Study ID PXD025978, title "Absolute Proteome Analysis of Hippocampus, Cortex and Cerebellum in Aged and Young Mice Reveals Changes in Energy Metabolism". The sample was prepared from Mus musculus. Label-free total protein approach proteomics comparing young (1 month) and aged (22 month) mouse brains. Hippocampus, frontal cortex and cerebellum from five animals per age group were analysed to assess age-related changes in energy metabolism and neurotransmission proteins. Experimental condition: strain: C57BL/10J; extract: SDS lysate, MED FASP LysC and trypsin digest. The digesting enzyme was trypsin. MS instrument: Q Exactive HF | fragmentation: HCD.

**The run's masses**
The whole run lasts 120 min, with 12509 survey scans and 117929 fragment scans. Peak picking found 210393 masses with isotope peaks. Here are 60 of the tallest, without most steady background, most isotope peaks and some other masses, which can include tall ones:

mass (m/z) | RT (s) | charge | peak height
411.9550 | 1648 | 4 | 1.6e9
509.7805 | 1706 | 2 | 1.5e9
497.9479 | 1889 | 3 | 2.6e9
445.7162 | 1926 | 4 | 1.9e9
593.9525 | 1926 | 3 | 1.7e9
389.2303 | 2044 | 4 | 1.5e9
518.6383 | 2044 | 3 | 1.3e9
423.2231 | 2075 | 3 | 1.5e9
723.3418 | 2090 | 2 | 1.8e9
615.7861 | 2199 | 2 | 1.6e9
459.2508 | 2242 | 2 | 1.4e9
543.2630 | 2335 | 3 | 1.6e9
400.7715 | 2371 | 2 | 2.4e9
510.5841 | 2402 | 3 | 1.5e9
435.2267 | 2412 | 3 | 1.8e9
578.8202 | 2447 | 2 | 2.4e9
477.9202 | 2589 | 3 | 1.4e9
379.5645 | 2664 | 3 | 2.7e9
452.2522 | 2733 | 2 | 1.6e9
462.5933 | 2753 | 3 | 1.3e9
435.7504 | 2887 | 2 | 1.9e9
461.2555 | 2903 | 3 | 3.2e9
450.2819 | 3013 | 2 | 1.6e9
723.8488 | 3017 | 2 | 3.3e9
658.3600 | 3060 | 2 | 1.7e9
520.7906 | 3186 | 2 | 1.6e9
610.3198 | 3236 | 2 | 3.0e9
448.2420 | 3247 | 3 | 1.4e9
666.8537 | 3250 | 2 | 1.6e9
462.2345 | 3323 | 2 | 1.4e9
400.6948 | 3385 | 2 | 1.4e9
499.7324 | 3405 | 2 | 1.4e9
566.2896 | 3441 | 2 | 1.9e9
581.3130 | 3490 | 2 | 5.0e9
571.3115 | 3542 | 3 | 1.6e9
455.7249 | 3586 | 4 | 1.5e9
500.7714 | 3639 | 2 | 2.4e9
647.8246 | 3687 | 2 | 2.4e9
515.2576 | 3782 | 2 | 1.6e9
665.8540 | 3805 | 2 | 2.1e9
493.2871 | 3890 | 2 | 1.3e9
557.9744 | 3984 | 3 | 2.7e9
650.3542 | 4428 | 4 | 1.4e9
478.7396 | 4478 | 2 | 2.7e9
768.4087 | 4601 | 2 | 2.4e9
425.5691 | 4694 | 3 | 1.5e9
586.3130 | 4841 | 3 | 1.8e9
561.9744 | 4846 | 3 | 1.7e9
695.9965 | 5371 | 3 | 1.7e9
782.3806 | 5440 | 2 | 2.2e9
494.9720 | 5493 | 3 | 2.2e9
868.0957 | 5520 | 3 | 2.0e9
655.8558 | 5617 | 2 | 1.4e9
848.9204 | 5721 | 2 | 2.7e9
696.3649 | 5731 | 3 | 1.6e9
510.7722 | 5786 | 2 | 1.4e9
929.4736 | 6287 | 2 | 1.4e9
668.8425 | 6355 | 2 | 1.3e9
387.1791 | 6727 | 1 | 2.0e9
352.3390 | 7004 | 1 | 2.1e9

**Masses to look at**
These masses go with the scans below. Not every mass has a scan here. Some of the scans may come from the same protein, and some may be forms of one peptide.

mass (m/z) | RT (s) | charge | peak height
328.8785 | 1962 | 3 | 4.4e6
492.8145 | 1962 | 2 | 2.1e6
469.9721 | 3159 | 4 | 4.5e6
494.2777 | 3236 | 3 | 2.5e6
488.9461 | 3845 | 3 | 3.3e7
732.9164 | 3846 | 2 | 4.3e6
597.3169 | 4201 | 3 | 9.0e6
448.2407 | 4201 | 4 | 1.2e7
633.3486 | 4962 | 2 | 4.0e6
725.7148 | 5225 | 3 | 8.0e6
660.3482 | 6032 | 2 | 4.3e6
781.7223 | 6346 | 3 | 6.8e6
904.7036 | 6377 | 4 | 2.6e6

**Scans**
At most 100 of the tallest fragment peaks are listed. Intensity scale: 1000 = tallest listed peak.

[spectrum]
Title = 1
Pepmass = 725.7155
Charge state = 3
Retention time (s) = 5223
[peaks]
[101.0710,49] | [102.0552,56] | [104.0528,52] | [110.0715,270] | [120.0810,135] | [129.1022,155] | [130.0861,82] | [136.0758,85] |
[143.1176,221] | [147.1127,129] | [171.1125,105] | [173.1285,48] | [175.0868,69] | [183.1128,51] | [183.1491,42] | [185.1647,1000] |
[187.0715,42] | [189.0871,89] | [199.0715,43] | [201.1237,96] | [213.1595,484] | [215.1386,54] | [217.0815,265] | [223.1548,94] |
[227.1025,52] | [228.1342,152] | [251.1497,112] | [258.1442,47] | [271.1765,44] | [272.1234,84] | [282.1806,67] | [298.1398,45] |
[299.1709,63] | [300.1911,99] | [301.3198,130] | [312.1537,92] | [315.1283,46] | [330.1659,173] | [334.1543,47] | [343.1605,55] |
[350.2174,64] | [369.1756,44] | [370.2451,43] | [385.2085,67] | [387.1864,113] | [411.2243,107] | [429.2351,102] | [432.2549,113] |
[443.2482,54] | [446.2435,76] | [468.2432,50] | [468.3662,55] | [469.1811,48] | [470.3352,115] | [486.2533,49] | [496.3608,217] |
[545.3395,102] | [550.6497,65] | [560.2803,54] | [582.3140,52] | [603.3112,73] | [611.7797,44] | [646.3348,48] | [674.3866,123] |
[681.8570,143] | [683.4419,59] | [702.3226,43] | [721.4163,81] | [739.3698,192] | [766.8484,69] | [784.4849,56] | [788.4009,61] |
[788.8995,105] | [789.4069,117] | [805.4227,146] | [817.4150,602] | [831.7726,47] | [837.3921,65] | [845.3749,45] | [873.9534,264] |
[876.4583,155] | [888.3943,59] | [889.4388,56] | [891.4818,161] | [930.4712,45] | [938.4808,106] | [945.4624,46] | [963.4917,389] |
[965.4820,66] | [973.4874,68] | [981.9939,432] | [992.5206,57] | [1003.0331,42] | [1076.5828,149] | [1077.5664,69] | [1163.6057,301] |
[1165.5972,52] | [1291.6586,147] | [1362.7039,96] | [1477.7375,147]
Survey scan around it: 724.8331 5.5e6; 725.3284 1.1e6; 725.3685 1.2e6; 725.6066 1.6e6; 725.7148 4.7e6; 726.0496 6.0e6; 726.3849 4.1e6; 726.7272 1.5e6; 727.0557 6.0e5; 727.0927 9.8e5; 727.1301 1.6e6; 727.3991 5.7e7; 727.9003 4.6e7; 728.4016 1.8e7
Putative peptide: VLSELGVDAQSLSAMEIREK
Confidence: 99%
Protein: Isoleucine--tRNA ligase, mitochondrial (Iars2, Q8BIJ6)
Identified fragments: 101.0710: immonium Q, 102.0552: immonium E, 104.0528: immonium M, 129.1022: y1-18, 130.0861: y1-17, 143.1176: internal LG-28, 147.1127: y1, 171.1125: internal LG, 173.1285: internal LS-28, 183.1128: internal LS-18, 185.1647: a2, 187.0715: internal DA, 189.0871: internal SE-28, 199.0715: internal SE-18, 201.1237: internal LS, 213.1595: b2, 217.0815: internal SE, 258.1442: y2-18, 272.1234: internal GVD, 282.1806: b3-18, 300.1911: b3, 312.1537: internal LSE-18, 315.1283: internal DAQ, 330.1659: internal LSE, 343.1605: internal GVDA, 385.2085: internal LGVD, 387.1864: internal SELG, 411.2243: b4-18, 429.2351: b4, 432.2549: y3, 443.2482: internal LSEL, 545.3395: y4, 582.3140: y10^2+, 646.3348: y11^2+, 674.3866: y5, 681.8570: y12^2+, 739.3698: y13^2+, 788.4009: y6-17, 788.8995: y14^2+, 789.4069: y14^2+ iso1, 805.4227: y6, 817.4150: y15^2+, 873.9534: y16^2+, 876.4583: y7, 938.4808: y17^2+, 963.4917: y8, 973.4874: y18-17^2+, 981.9939: y18^2+, 1076.5828: y9, 1163.6057: y10, 1291.6586: y11, 1362.7039: y12, 1477.7375: y13

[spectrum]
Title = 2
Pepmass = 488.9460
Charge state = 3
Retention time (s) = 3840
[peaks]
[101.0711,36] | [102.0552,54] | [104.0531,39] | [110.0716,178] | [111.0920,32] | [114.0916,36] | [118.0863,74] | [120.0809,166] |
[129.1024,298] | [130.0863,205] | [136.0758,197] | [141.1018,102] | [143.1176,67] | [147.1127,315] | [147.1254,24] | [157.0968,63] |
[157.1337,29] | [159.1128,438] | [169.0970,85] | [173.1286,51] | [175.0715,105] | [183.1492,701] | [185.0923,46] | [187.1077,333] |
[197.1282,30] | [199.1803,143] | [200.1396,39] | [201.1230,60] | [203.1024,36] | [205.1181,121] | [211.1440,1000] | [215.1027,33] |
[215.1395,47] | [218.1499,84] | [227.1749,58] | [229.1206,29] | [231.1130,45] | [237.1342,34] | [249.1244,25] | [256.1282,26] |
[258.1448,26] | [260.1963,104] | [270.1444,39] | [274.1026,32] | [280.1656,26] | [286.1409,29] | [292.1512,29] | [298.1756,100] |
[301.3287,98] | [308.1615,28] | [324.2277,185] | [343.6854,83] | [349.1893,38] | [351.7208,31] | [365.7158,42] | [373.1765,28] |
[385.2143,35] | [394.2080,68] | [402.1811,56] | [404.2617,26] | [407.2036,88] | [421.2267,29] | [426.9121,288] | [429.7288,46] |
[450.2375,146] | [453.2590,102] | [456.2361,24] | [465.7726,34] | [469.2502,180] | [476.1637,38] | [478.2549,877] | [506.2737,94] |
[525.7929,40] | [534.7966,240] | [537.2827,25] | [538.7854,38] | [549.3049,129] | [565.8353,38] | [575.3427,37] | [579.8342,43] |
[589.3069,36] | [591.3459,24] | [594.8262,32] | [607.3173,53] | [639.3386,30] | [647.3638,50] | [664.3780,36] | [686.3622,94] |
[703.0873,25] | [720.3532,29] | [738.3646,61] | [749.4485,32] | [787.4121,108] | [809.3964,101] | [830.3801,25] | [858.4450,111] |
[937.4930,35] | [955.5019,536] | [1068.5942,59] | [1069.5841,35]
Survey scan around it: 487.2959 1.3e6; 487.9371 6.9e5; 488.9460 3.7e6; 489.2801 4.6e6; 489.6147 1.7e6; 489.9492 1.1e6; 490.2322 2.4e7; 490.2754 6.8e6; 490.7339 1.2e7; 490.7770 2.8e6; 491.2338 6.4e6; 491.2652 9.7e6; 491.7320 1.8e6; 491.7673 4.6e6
Putative peptide: VSPLLPATHVTMAK
Confidence: 99%
Protein: Isoleucine--tRNA ligase, mitochondrial (Iars2, Q8BIJ6)
Identified fragments: 104.0531: immonium M, 110.0716: immonium H, 129.1024: y1-18, 130.0863: y1-17, 147.1127: y1, 157.0968: internal SP-28, 159.1128: a2, 169.0970: b2-18, 183.1492: internal PL-28, 185.0923: internal SP, 187.1077: b2, 199.1803: internal LL-28, 200.1396: y2-18, 201.1230: y2-17, 211.1440: internal PL, 218.1499: y2, 227.1749: internal LL, 237.1342: internal HV, 270.1444: internal PAT, 280.1656: internal SPL-18, 298.1756: internal SPL, 324.2277: internal PLL, 343.6854: y6^2+, 349.1893: y3, 394.2080: y7^2+, 407.2036: internal PATH, 426.9121: y12^3+, 429.7288: y8^2+, 450.2375: y4, 469.2502: y9-18^2+, 478.2549: y9^2+, 506.2737: internal PATHV, 525.7929: y10-18^2+, 534.7966: y10^2+, 549.3049: y5, 607.3173: internal PATHVT, 686.3622: y6, 787.4121: y7, 858.4450: y8, 937.4930: y9-18, 955.5019: y9, 1068.5942: y10

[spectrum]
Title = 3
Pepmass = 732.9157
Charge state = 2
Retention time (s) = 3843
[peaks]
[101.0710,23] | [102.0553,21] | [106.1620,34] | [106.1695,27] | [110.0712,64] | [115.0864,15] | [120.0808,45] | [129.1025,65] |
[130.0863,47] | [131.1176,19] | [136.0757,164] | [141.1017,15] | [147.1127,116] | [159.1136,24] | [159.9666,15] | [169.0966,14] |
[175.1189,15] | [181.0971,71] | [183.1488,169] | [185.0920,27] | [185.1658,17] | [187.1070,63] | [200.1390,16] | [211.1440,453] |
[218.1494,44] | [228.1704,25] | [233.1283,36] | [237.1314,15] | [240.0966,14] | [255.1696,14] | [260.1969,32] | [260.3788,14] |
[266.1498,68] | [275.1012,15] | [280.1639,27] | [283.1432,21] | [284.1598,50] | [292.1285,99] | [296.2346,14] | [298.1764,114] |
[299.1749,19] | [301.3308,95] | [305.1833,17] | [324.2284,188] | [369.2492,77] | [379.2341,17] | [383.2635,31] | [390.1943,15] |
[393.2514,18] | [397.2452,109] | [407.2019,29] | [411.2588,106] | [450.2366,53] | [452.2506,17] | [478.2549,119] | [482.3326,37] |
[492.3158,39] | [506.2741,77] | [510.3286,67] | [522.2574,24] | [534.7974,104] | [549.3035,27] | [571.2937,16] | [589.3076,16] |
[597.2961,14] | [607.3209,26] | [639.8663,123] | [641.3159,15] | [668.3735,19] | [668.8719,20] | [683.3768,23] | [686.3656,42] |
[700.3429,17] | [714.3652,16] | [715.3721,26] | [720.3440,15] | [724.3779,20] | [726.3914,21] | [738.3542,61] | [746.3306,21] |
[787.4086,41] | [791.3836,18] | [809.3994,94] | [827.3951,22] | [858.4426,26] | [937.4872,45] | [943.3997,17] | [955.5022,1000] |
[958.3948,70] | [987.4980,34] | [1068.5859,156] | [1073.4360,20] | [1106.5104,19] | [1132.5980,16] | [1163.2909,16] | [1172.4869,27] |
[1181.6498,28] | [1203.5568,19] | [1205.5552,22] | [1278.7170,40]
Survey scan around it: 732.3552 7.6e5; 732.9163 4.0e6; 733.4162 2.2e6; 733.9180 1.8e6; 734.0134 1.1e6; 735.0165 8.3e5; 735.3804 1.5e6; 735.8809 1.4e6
The same neutral mass as scan 2, in a different charge state and at about the same time. Recurring here: that scan's y5, y6, y7, y8, y9, y9^2+, y10 and y10^2+.
Putative peptide: VSPLLPATHVTMAK
Confidence: 99%
Protein: Isoleucine--tRNA ligase, mitochondrial (Iars2, Q8BIJ6)
Identified fragments: 110.0712: immonium H, 129.1025: y1-18, 130.0863: y1-17, 147.1127: y1, 159.1136: a2, 169.0966: b2-18, 183.1488: internal PL-28, 185.0920: internal SP, 187.1070: b2, 200.1390: y2-18, 211.1440: internal PL, 218.1494: y2, 266.1498: b3-18, 280.1639: internal SPL-18, 284.1598: b3, 298.1764: internal SPL, 324.2284: internal PLL, 369.2492: a4, 379.2341: b4-18, 397.2452: b4, 407.2019: internal PATH, 411.2588: internal SPLL, 450.2366: y4, 478.2549: y9^2+, 482.3326: a5, 492.3158: b5-18, 506.2741: internal PATHV, 510.3286: b5, 534.7974: y10^2+, 549.3035: y5, 607.3209: internal PATHVT, 639.8663: y12^2+, 683.3768: y13^2+, 686.3656: y6, 787.4086: y7, 858.4426: y8, 937.4872: y9-18, 955.5022: y9, 1068.5859: y10, 1181.6498: y11, 1278.7170: y12

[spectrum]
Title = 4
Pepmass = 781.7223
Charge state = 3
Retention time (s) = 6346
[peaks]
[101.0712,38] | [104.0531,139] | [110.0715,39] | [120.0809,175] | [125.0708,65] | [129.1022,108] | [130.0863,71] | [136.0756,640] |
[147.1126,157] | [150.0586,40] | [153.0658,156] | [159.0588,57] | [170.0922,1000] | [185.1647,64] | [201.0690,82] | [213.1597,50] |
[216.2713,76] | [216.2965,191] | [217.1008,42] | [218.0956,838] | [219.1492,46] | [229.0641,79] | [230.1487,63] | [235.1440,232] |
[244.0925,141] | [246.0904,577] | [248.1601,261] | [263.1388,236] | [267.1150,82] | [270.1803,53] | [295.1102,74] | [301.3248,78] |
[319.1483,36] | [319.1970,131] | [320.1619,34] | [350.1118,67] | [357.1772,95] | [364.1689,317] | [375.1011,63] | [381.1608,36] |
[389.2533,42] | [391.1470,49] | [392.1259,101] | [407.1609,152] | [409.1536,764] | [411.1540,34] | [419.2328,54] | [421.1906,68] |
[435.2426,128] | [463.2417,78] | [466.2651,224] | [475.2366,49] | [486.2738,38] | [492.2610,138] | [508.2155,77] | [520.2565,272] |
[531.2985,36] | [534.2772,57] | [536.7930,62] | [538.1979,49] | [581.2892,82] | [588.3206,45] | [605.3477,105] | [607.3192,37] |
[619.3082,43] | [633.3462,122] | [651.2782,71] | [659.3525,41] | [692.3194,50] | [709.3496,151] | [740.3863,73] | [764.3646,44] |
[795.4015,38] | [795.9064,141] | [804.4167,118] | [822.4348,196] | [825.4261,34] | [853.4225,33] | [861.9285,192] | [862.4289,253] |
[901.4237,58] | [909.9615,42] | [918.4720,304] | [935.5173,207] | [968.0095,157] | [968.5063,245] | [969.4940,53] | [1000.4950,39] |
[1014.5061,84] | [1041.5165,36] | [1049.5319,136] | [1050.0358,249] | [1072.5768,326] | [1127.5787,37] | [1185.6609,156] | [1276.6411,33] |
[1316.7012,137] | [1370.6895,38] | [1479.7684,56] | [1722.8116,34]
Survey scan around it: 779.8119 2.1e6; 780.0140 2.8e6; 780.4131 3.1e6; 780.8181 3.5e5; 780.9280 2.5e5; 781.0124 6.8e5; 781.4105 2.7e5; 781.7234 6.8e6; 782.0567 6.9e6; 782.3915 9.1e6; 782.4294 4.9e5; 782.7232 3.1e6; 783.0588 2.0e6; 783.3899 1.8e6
Putative peptide: NMYVIDQYMLHLIQDFATK
Confidence: 99%
Protein: Isoleucine--tRNA ligase, mitochondrial (Iars2, Q8BIJ6)
Identified fragments: 101.0712: immonium Q, 104.0531: immonium M, 110.0715: immonium H, 120.0809: immonium F, 129.1022: y1-18, 130.0863: y1-17, 136.0756: immonium Y, 147.1126: y1, 185.1647: internal VI-28, 213.1597: internal VI, 218.0956: a2, 229.0641: b2-17, 230.1487: y2-18, 235.1440: internal YV-28, 244.0925: internal DQ, 246.0904: b2, 248.1601: y2, 263.1388: internal YV, 267.1150: internal MY-28, 295.1102: internal MY, 319.1970: y3, 320.1619: internal FAT, 357.1772: internal IDQ, 381.1608: a3, 391.1470: b3-18, 392.1259: b3-17, 409.1536: b3, 466.2651: y4, 536.7930: y9^2+, 538.1979: internal DQYM, 581.2892: y5, 692.3194: y6-17, 709.3496: y6, 740.3863: y12^2+, 795.9064: y13-17^2+, 804.4167: y13^2+, 822.4348: y7, 853.4225: y14-17^2+, 861.9285: y14^2+, 862.4289: y14^2+ iso1, 909.9615: y15-17^2+, 918.4720: y15^2+, 935.5173: y8, 968.0095: y16^2+, 968.5063: y16^2+ iso1, 1049.5319: y17^2+, 1050.0358: y17^2+ iso1, 1072.5768: y9, 1185.6609: y10, 1316.7012: y11, 1479.7684: y12

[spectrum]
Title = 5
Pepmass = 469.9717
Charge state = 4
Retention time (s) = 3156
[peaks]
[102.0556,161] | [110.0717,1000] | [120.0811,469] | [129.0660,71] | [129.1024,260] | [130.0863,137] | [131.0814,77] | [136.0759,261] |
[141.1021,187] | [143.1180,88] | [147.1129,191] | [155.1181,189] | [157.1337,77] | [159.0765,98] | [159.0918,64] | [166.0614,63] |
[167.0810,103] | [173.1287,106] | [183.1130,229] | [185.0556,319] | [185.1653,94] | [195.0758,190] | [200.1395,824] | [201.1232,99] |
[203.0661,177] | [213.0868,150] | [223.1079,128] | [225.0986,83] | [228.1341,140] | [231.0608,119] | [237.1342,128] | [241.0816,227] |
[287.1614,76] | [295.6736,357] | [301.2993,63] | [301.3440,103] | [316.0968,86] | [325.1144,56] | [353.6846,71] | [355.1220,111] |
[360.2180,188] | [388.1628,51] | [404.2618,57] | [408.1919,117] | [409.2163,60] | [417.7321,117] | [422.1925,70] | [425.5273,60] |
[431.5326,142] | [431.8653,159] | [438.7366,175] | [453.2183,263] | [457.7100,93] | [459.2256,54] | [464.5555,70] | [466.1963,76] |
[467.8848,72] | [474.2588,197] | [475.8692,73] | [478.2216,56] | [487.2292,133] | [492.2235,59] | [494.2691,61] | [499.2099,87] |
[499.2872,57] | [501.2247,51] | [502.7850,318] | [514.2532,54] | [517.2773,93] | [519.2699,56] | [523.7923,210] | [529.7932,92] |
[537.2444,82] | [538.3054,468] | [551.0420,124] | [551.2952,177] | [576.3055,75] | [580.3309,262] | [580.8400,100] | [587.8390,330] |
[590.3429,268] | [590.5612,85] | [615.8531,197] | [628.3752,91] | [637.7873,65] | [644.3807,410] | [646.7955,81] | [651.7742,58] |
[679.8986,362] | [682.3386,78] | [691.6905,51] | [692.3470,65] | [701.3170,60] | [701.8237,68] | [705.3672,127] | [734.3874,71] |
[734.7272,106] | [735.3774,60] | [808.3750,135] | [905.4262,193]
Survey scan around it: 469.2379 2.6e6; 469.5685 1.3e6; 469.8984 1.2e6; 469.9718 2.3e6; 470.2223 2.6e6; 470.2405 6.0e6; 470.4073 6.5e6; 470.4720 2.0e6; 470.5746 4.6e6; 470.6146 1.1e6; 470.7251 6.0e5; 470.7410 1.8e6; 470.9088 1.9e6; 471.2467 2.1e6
Putative peptide: EENIVHSYPCDWRTK
Confidence: 99%
Protein: Isoleucine--tRNA ligase, mitochondrial (Iars2, Q8BIJ6)
Identified fragments: 102.0556: a1, 110.0717: immonium H, 129.1024: y1-18, 130.0863: y1-17, 136.0759: immonium Y, 147.1129: y1, 159.0918: immonium W, 241.0816: b2-18, 287.1614: y4-17^2+, 295.6736: y4^2+, 316.0968: internal PCD, 355.1220: b3-18, 388.1628: internal HSY, 404.2618: y3, 431.5326: y10^3+, 431.8653: y10^3+ iso1, 453.2183: y7^2+, 464.5555: y11^3+, 487.2292: internal VHSY, 590.3429: y4, 637.7873: y10-18^2+, 646.7955: y10^2+, 705.3672: y5, 808.3750: y6, 905.4262: y7

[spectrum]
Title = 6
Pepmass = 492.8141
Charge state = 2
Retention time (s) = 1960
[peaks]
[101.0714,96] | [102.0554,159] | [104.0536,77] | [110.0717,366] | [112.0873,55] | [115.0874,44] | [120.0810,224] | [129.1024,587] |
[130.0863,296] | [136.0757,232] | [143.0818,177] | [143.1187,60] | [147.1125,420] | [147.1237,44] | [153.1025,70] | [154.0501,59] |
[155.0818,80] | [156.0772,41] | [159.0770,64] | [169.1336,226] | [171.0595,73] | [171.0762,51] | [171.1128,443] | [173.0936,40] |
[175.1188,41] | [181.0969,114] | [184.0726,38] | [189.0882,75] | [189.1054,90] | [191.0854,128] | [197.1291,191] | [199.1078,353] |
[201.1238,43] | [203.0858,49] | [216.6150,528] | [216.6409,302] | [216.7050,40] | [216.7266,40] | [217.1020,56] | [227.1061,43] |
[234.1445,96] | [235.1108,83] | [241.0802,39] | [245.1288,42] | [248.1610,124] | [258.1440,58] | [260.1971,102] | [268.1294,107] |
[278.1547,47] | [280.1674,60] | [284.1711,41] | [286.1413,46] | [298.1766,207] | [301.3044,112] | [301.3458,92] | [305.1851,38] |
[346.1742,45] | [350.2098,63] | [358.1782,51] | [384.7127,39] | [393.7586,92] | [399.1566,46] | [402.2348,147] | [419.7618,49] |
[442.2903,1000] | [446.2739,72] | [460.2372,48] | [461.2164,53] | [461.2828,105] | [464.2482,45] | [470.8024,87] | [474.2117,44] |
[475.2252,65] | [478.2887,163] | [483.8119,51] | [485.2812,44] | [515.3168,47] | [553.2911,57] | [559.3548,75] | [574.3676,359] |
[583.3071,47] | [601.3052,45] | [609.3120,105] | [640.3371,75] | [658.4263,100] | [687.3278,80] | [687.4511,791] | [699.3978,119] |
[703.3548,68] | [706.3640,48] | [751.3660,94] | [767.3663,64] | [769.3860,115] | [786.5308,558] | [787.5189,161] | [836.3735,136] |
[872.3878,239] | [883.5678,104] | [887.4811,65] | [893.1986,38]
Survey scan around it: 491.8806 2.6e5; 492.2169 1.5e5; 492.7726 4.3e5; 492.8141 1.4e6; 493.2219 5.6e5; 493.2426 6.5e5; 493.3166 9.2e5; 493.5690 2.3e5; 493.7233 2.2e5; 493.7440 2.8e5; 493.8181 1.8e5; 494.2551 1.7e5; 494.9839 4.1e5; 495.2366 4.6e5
Putative peptide: TPVLIRASK
Confidence: 99%
Protein: Isoleucine--tRNA ligase, mitochondrial (Iars2, Q8BIJ6)
Identified fragments: 112.0873: immonium R-17, 129.1024: y1-18, 130.0863: y1-17, 147.1125: y1, 171.1128: a2, 181.0969: b2-18, 199.1078: b2, 234.1445: y2, 280.1674: b3-18, 298.1766: b3, 305.1851: y3, 393.7586: y7^2+, 419.7618: b8^2+, 442.2903: y8^2+, 461.2828: y4, 483.8119: parent-18^2+, 574.3676: y5, 687.4511: y6, 883.5678: y8

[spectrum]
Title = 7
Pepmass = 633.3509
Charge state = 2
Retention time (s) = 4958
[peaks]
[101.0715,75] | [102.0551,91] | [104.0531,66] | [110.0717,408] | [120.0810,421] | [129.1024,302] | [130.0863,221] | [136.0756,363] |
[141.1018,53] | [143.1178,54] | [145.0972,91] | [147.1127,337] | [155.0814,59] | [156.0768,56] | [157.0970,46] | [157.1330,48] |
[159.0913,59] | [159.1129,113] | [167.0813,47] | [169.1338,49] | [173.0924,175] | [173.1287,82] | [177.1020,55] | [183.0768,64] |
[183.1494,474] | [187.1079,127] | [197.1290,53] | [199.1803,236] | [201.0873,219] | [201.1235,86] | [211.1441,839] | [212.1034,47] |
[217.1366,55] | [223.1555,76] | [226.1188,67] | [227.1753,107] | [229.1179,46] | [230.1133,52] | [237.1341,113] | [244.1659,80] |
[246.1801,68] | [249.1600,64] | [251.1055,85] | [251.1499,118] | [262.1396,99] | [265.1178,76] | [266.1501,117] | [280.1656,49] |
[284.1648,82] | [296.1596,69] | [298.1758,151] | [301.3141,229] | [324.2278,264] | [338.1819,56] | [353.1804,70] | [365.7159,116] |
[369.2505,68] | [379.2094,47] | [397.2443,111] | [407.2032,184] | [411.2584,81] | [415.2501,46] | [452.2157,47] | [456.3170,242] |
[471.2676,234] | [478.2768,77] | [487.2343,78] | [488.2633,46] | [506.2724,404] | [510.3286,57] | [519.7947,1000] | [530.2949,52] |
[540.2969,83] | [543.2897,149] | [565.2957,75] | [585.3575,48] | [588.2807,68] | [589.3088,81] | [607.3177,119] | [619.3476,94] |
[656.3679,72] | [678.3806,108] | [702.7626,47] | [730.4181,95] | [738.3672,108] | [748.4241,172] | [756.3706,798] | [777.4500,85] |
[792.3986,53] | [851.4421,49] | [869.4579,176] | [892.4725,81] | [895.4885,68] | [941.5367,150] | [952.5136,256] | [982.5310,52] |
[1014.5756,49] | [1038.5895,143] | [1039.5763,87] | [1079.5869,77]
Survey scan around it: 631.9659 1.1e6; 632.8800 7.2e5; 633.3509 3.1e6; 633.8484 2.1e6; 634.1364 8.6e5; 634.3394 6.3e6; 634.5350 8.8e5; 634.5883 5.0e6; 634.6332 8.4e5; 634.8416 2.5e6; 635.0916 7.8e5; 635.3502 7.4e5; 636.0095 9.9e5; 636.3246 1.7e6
Against scan 2, the neutral mass is about 199.13 Da lighter. Shared peaks include that scan's b2. Moved by the same mass: scan 2's y4 to 251.1055 (y2 here), y6 to 487.2343 (y4 here), y7 to 588.2807 (y5 here), y9 to 756.3706 (y7 here), y10 to 869.4579 (y8 here).
Putative peptide: VSPLLPATHVTM
Confidence: 99%
Protein: Isoleucine--tRNA ligase, mitochondrial (Iars2, Q8BIJ6)
Identified fragments: 104.0531: immonium M, 110.0717: immonium H, 159.1129: a2, 187.1079: b2, 251.1055: y2, 266.1501: b3-18, 284.1648: b3, 369.2505: a4, 397.2443: b4, 487.2343: y4, 510.3286: b5, 540.2969: y10^2+, 588.2807: y5, 738.3672: y7-18, 756.3706: y7, 851.4421: y8-18, 869.4579: y8, 982.5310: y9, 1079.5869: y10

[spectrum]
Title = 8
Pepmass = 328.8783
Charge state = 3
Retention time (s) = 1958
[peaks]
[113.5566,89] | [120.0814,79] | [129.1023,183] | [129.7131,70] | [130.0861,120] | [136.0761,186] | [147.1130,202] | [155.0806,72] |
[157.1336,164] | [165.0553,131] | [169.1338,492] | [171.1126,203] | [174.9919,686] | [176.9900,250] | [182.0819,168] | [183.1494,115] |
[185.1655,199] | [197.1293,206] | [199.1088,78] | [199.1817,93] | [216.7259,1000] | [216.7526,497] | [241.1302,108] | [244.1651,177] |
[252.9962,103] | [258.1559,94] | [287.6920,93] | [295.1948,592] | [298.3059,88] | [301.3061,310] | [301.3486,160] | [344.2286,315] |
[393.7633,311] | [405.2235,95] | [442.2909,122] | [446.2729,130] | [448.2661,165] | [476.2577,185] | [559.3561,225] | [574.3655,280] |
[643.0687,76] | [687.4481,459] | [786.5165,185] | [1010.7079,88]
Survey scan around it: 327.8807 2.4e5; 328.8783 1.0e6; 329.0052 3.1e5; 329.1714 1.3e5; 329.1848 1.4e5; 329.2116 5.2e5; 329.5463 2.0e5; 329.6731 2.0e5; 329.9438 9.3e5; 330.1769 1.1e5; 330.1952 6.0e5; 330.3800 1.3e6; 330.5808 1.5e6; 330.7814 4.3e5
The same neutral mass as scan 6, at another charge and at about the same time. The peaks in common include scan 6's b2, y1, y5, y6, y7^2+ and y8^2+.
Putative peptide: TPVLIRASK
Confidence: 99%
Protein: Isoleucine--tRNA ligase, mitochondrial (Iars2, Q8BIJ6)
Identified fragments: 129.1023: y1-18, 130.0861: y1-17, 147.1130: y1, 171.1126: a2, 199.1088: b2, 287.6920: y5^2+, 295.1948: y8^3+, 344.2286: y6^2+, 393.7633: y7^2+, 442.2909: y8^2+, 574.3655: y5, 687.4481: y6, 786.5165: y7

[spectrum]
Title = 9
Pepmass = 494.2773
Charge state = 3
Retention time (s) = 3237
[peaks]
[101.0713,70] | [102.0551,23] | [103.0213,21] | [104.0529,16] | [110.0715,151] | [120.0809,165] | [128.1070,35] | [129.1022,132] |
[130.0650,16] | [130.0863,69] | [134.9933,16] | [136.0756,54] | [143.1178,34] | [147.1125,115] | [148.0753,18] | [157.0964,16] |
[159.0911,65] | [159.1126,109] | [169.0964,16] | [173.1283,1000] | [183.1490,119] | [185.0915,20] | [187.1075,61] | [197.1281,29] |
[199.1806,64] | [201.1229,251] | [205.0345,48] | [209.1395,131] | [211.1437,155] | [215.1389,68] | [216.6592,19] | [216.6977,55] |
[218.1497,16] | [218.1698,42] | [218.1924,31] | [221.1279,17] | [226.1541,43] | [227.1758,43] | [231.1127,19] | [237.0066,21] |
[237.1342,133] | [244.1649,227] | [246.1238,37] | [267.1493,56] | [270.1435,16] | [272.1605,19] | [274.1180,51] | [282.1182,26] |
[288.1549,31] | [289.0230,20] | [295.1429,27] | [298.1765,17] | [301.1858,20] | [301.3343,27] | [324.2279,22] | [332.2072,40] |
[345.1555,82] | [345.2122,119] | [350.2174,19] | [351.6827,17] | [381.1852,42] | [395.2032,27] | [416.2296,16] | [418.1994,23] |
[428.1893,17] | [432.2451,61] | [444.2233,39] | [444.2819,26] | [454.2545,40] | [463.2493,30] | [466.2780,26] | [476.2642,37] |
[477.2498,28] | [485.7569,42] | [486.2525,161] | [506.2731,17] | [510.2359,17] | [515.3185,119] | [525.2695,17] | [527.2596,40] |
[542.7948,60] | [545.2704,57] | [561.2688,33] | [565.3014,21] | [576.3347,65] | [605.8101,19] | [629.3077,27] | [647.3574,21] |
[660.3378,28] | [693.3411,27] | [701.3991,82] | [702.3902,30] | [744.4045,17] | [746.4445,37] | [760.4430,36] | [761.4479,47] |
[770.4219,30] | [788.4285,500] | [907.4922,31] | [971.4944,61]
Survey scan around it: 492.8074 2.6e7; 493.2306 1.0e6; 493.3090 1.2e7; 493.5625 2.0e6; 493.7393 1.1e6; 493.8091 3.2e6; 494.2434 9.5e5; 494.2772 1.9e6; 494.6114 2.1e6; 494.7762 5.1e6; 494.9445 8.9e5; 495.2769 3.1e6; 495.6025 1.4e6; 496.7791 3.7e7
Compared with scan 3, the neutral mass is about 15.99 Da heavier. Recurring here: scan 3's b2, y1 and y2. Moved by the same mass, divided by the ion's charge: that scan's y5 to 565.3014, y9 to 971.4944, y9^2+ to 486.2525, y10^2+ to 542.7948.
Putative peptide: VSPLLPATHVTM[+15.9949]AK
Confidence: 99%
Protein: Isoleucine--tRNA ligase, mitochondrial (Iars2, Q8BIJ6)
Identified fragments: 104.0529: immonium M, 110.0715: immonium H, 129.1022: y1-18, 130.0863: y1-17, 147.1125: y1, 159.1126: a2, 169.0964: b2-18, 187.1075: b2, 201.1229: y2-17, 218.1497: y2, 301.1858: y3-64, 351.6827: y6^2+, 432.2451: y12^3+, 454.2545: y9-64^2+, 477.2498: y9-18^2+, 486.2525: y9^2+, 542.7948: y10^2+, 565.3014: y5, 761.4479: b8-18, 907.4922: y9-64, 971.4944: y9
Likely co-fragmented peptide: TVSWAVTPK, charge 2, m/z 494.78; its peaks: 244.1649: y2, 288.1549: b3, 345.2122: y3, 444.2819: y4, 515.3185: y5, 545.2704: b5, 701.3991: y6, 788.4285: y7

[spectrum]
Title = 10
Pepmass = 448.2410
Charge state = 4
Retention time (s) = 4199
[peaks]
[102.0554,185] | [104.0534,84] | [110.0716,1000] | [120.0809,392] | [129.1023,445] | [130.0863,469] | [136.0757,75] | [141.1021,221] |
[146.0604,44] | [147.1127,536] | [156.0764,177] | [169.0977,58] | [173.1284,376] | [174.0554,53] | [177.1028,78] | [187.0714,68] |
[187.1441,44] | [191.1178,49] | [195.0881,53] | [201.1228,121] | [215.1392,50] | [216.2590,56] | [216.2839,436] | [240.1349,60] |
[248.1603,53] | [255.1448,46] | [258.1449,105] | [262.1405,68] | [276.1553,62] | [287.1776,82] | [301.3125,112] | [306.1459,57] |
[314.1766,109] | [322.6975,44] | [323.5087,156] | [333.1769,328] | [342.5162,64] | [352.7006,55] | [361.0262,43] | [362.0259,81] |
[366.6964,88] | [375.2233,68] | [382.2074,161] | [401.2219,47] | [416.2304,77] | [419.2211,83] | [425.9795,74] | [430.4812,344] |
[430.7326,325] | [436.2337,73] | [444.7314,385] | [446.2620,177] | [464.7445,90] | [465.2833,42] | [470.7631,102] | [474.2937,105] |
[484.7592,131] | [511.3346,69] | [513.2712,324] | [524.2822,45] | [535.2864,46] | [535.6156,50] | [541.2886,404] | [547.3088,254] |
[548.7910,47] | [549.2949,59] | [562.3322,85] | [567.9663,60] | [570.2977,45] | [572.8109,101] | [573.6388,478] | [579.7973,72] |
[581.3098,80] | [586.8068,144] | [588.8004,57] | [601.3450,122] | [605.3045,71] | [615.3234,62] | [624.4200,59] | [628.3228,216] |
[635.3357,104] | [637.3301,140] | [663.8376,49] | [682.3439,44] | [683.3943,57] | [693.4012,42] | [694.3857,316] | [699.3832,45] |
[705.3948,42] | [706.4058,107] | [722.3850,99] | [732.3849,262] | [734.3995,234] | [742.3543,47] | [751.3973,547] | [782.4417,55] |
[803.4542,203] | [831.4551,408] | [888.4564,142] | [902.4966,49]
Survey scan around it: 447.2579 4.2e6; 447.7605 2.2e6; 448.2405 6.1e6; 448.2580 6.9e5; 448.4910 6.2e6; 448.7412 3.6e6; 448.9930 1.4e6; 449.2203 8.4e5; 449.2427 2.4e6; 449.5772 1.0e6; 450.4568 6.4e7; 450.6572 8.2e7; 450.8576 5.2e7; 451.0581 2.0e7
Putative peptide: APFRTVMVHGFTLGEK
Confidence: 99%
Protein: Isoleucine--tRNA ligase, mitochondrial (Iars2, Q8BIJ6)
Identified fragments: 102.0554: immonium E, 104.0534: immonium M, 110.0716: immonium H, 120.0809: immonium F, 129.1023: y1-18, 130.0863: y1-17, 141.1021: a2, 147.1127: y1, 169.0977: b2, 173.1284: internal TV-28, 187.0714: internal GE, 187.1441: internal TL-28, 195.0881: internal HG, 201.1228: internal TV, 215.1392: internal TL, 258.1449: y2-18, 276.1553: y2, 306.1459: internal GFT, 333.1769: y3, 430.4812: y15^4+, 430.7326: y15^4+ iso1, 444.7314: y8^2+, 446.2620: y4, 541.2886: y14^3+, 547.3088: y5, 548.7910: b10^2+, 549.2949: b10^2+ iso1, 573.6388: y15^3+, 601.3450: internal PFRTV, 663.8376: b12-18^2+, 732.3849: internal PFRTVM, 751.3973: y7, 888.4564: y8, 902.4966: b8

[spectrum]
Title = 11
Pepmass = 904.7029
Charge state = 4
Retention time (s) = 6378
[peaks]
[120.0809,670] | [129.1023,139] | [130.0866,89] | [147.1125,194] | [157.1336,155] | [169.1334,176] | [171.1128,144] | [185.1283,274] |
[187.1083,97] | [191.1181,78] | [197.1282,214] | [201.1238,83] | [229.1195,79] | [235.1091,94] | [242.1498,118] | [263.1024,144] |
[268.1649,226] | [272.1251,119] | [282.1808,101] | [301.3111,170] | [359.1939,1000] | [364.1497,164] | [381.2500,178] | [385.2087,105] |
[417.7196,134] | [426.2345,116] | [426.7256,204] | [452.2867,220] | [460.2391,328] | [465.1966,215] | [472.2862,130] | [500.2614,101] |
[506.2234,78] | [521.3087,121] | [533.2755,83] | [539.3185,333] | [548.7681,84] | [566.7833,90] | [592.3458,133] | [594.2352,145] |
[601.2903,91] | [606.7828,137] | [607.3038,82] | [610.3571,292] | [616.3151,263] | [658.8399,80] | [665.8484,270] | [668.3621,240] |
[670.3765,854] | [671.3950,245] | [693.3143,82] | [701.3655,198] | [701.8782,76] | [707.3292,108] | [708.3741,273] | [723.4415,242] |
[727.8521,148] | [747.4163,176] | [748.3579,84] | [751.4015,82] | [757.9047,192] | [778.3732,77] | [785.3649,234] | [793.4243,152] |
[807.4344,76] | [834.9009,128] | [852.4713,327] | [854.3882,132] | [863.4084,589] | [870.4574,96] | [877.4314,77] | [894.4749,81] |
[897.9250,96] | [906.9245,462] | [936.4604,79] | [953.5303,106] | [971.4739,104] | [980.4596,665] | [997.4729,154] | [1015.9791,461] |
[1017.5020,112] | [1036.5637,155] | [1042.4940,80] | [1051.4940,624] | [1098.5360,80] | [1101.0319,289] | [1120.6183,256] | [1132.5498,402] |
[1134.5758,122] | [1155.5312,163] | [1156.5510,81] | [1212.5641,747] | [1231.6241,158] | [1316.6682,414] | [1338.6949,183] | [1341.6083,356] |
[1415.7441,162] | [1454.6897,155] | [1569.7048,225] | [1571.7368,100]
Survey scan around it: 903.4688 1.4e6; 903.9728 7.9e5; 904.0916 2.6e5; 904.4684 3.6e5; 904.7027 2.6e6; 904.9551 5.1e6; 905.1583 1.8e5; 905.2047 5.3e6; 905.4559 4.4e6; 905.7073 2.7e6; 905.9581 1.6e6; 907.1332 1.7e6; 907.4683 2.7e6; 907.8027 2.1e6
Putative peptide: IAPVASALETTFDVVAAFSGVDLEGGTCSHPLTPDK
Confidence: 99%
Protein: Isoleucine--tRNA ligase, mitochondrial (Iars2, Q8BIJ6)
Identified fragments: 120.0809: immonium F, 129.1023: y1-18, 130.0866: y1-17, 147.1125: y1, 157.1336: a2, 169.1334: internal PV-28, 171.1128: internal VA, 185.1283: b2, 197.1282: internal PV, 201.1238: internal DL-28, 229.1195: internal DL, 235.1091: internal FS, 242.1498: internal VAA, 263.1024: internal FD, 268.1649: internal APV, 272.1251: internal GVD, 282.1808: b3, 359.1939: y3, 364.1497: internal TFD, 381.2500: b4, 385.2087: internal DVVA, 426.2345: internal PVASA, 452.2867: b5, 460.2391: y4, 465.1966: internal TTFD, 521.3087: b6-18, 539.3185: b6, 592.3458: b7-18, 606.7828: y12^2+, 610.3571: b7, 670.3765: y6, 723.4415: b8, 727.8521: y14^2+, 785.3649: y15^2+, 807.4344: y7, 834.9009: y16^2+, 852.4713: b9, 863.4084: y17^2+, 877.4314: y8-17, 894.4749: y8, 897.9250: y18-18^2+, 906.9245: y18^2+, 953.5303: b10, 980.4596: y19^2+, 997.4729: y9, 1015.9791: y20^2+, 1036.5637: b11-18, 1042.4940: y21-18^2+, 1051.4940: y21^2+, 1098.5360: y10, 1101.0319: y22^2+, 1212.5641: y12, 1316.6682: b13, 1341.6083: y13, 1415.7441: b14, 1454.6897: y14, 1569.7048: y15

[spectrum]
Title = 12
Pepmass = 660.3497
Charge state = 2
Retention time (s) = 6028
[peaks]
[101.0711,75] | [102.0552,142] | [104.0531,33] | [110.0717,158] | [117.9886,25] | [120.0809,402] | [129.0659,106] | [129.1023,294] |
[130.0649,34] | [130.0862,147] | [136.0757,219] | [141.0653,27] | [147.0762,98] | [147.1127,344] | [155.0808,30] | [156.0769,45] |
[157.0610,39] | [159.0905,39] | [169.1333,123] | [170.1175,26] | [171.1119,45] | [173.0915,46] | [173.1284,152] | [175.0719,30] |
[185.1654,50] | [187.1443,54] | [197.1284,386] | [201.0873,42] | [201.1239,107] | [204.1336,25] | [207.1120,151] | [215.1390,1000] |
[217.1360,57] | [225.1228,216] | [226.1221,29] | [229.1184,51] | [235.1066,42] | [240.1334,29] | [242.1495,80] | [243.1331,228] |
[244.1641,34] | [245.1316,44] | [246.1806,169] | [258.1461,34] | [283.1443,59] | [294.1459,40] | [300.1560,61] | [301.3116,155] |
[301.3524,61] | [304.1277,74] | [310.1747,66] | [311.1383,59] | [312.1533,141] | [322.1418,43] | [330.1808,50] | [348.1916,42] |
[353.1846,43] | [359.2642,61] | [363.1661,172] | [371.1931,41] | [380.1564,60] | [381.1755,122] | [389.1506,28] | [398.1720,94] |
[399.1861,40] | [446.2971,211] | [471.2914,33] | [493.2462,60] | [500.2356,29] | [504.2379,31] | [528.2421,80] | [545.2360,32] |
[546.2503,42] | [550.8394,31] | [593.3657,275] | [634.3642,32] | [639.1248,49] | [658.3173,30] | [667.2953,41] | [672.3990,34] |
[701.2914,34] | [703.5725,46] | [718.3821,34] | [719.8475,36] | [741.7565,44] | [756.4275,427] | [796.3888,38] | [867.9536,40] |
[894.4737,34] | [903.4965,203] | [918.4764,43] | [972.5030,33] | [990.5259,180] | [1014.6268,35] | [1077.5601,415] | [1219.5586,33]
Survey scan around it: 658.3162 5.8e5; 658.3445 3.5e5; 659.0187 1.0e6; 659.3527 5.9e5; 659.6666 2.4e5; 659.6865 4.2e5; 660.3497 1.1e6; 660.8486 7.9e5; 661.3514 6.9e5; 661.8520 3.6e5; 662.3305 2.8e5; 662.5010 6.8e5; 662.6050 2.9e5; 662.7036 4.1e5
Putative peptide: ELSSFYFSIVK
Confidence: 99%
Protein: Isoleucine--tRNA ligase, mitochondrial (Iars2, Q8BIJ6)
Identified fragments: 102.0552: a1, 120.0809: immonium F, 129.1023: y1-18, 130.0862: y1-17, 136.0757: immonium Y, 147.0762: internal SS-28, 147.1127: y1, 157.0610: internal SS-18, 173.1284: internal LS-28, 175.0719: internal SS, 201.1239: internal LS, 207.1120: internal SF-28, 215.1390: a2, 225.1228: b2-18, 235.1066: internal SF, 243.1331: b2, 246.1806: y2, 283.1443: internal FY-28, 304.1277: internal SSF-18, 311.1383: internal FY, 312.1533: b3-18, 322.1418: internal SSF, 330.1808: internal FSI-18, 348.1916: internal FSI, 359.2642: y3, 398.1720: internal SFY, 399.1861: b4-18, 446.2971: y4, 545.2360: internal SFYF, 546.2503: b5-18, 593.3657: y5, 756.4275: y6, 903.4965: y7, 990.5259: y8, 1077.5601: y9

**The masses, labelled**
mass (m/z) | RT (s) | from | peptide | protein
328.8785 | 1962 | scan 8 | TPVLIRASK | Iars2
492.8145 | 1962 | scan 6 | TPVLIRASK | Iars2
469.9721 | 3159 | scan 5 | EENIVHSYPCDWRTK | Iars2
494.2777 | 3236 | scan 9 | VSPLLPATHVTM[+15.9949]AK | Iars2
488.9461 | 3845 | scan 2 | VSPLLPATHVTMAK | Iars2
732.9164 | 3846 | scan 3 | VSPLLPATHVTMAK | Iars2
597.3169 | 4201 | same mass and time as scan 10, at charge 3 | APFRTVMVHGFTLGEK | Iars2
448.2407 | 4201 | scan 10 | APFRTVMVHGFTLGEK | Iars2
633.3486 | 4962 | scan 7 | VSPLLPATHVTM | Iars2
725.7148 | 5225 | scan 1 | VLSELGVDAQSLSAMEIREK | Iars2
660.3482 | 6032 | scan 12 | ELSSFYFSIVK | Iars2
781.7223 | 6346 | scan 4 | NMYVIDQYMLHLIQDFATK | Iars2
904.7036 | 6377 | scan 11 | IAPVASALETTFDVVAAFSGVDLEGGTCSHPLTPDK | Iars2

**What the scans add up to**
- Scans 1, 2, 3, 4, 5, 6, 7, 8, 9, 10, 11 and 12: 9 peptides of Isoleucine--tRNA ligase, mitochondrial (Iars2, Q8BIJ6). These scans cover residues 164-183, 337-386, 456-479, 646-661, 751-769 and 793-803 of its 1012 residues.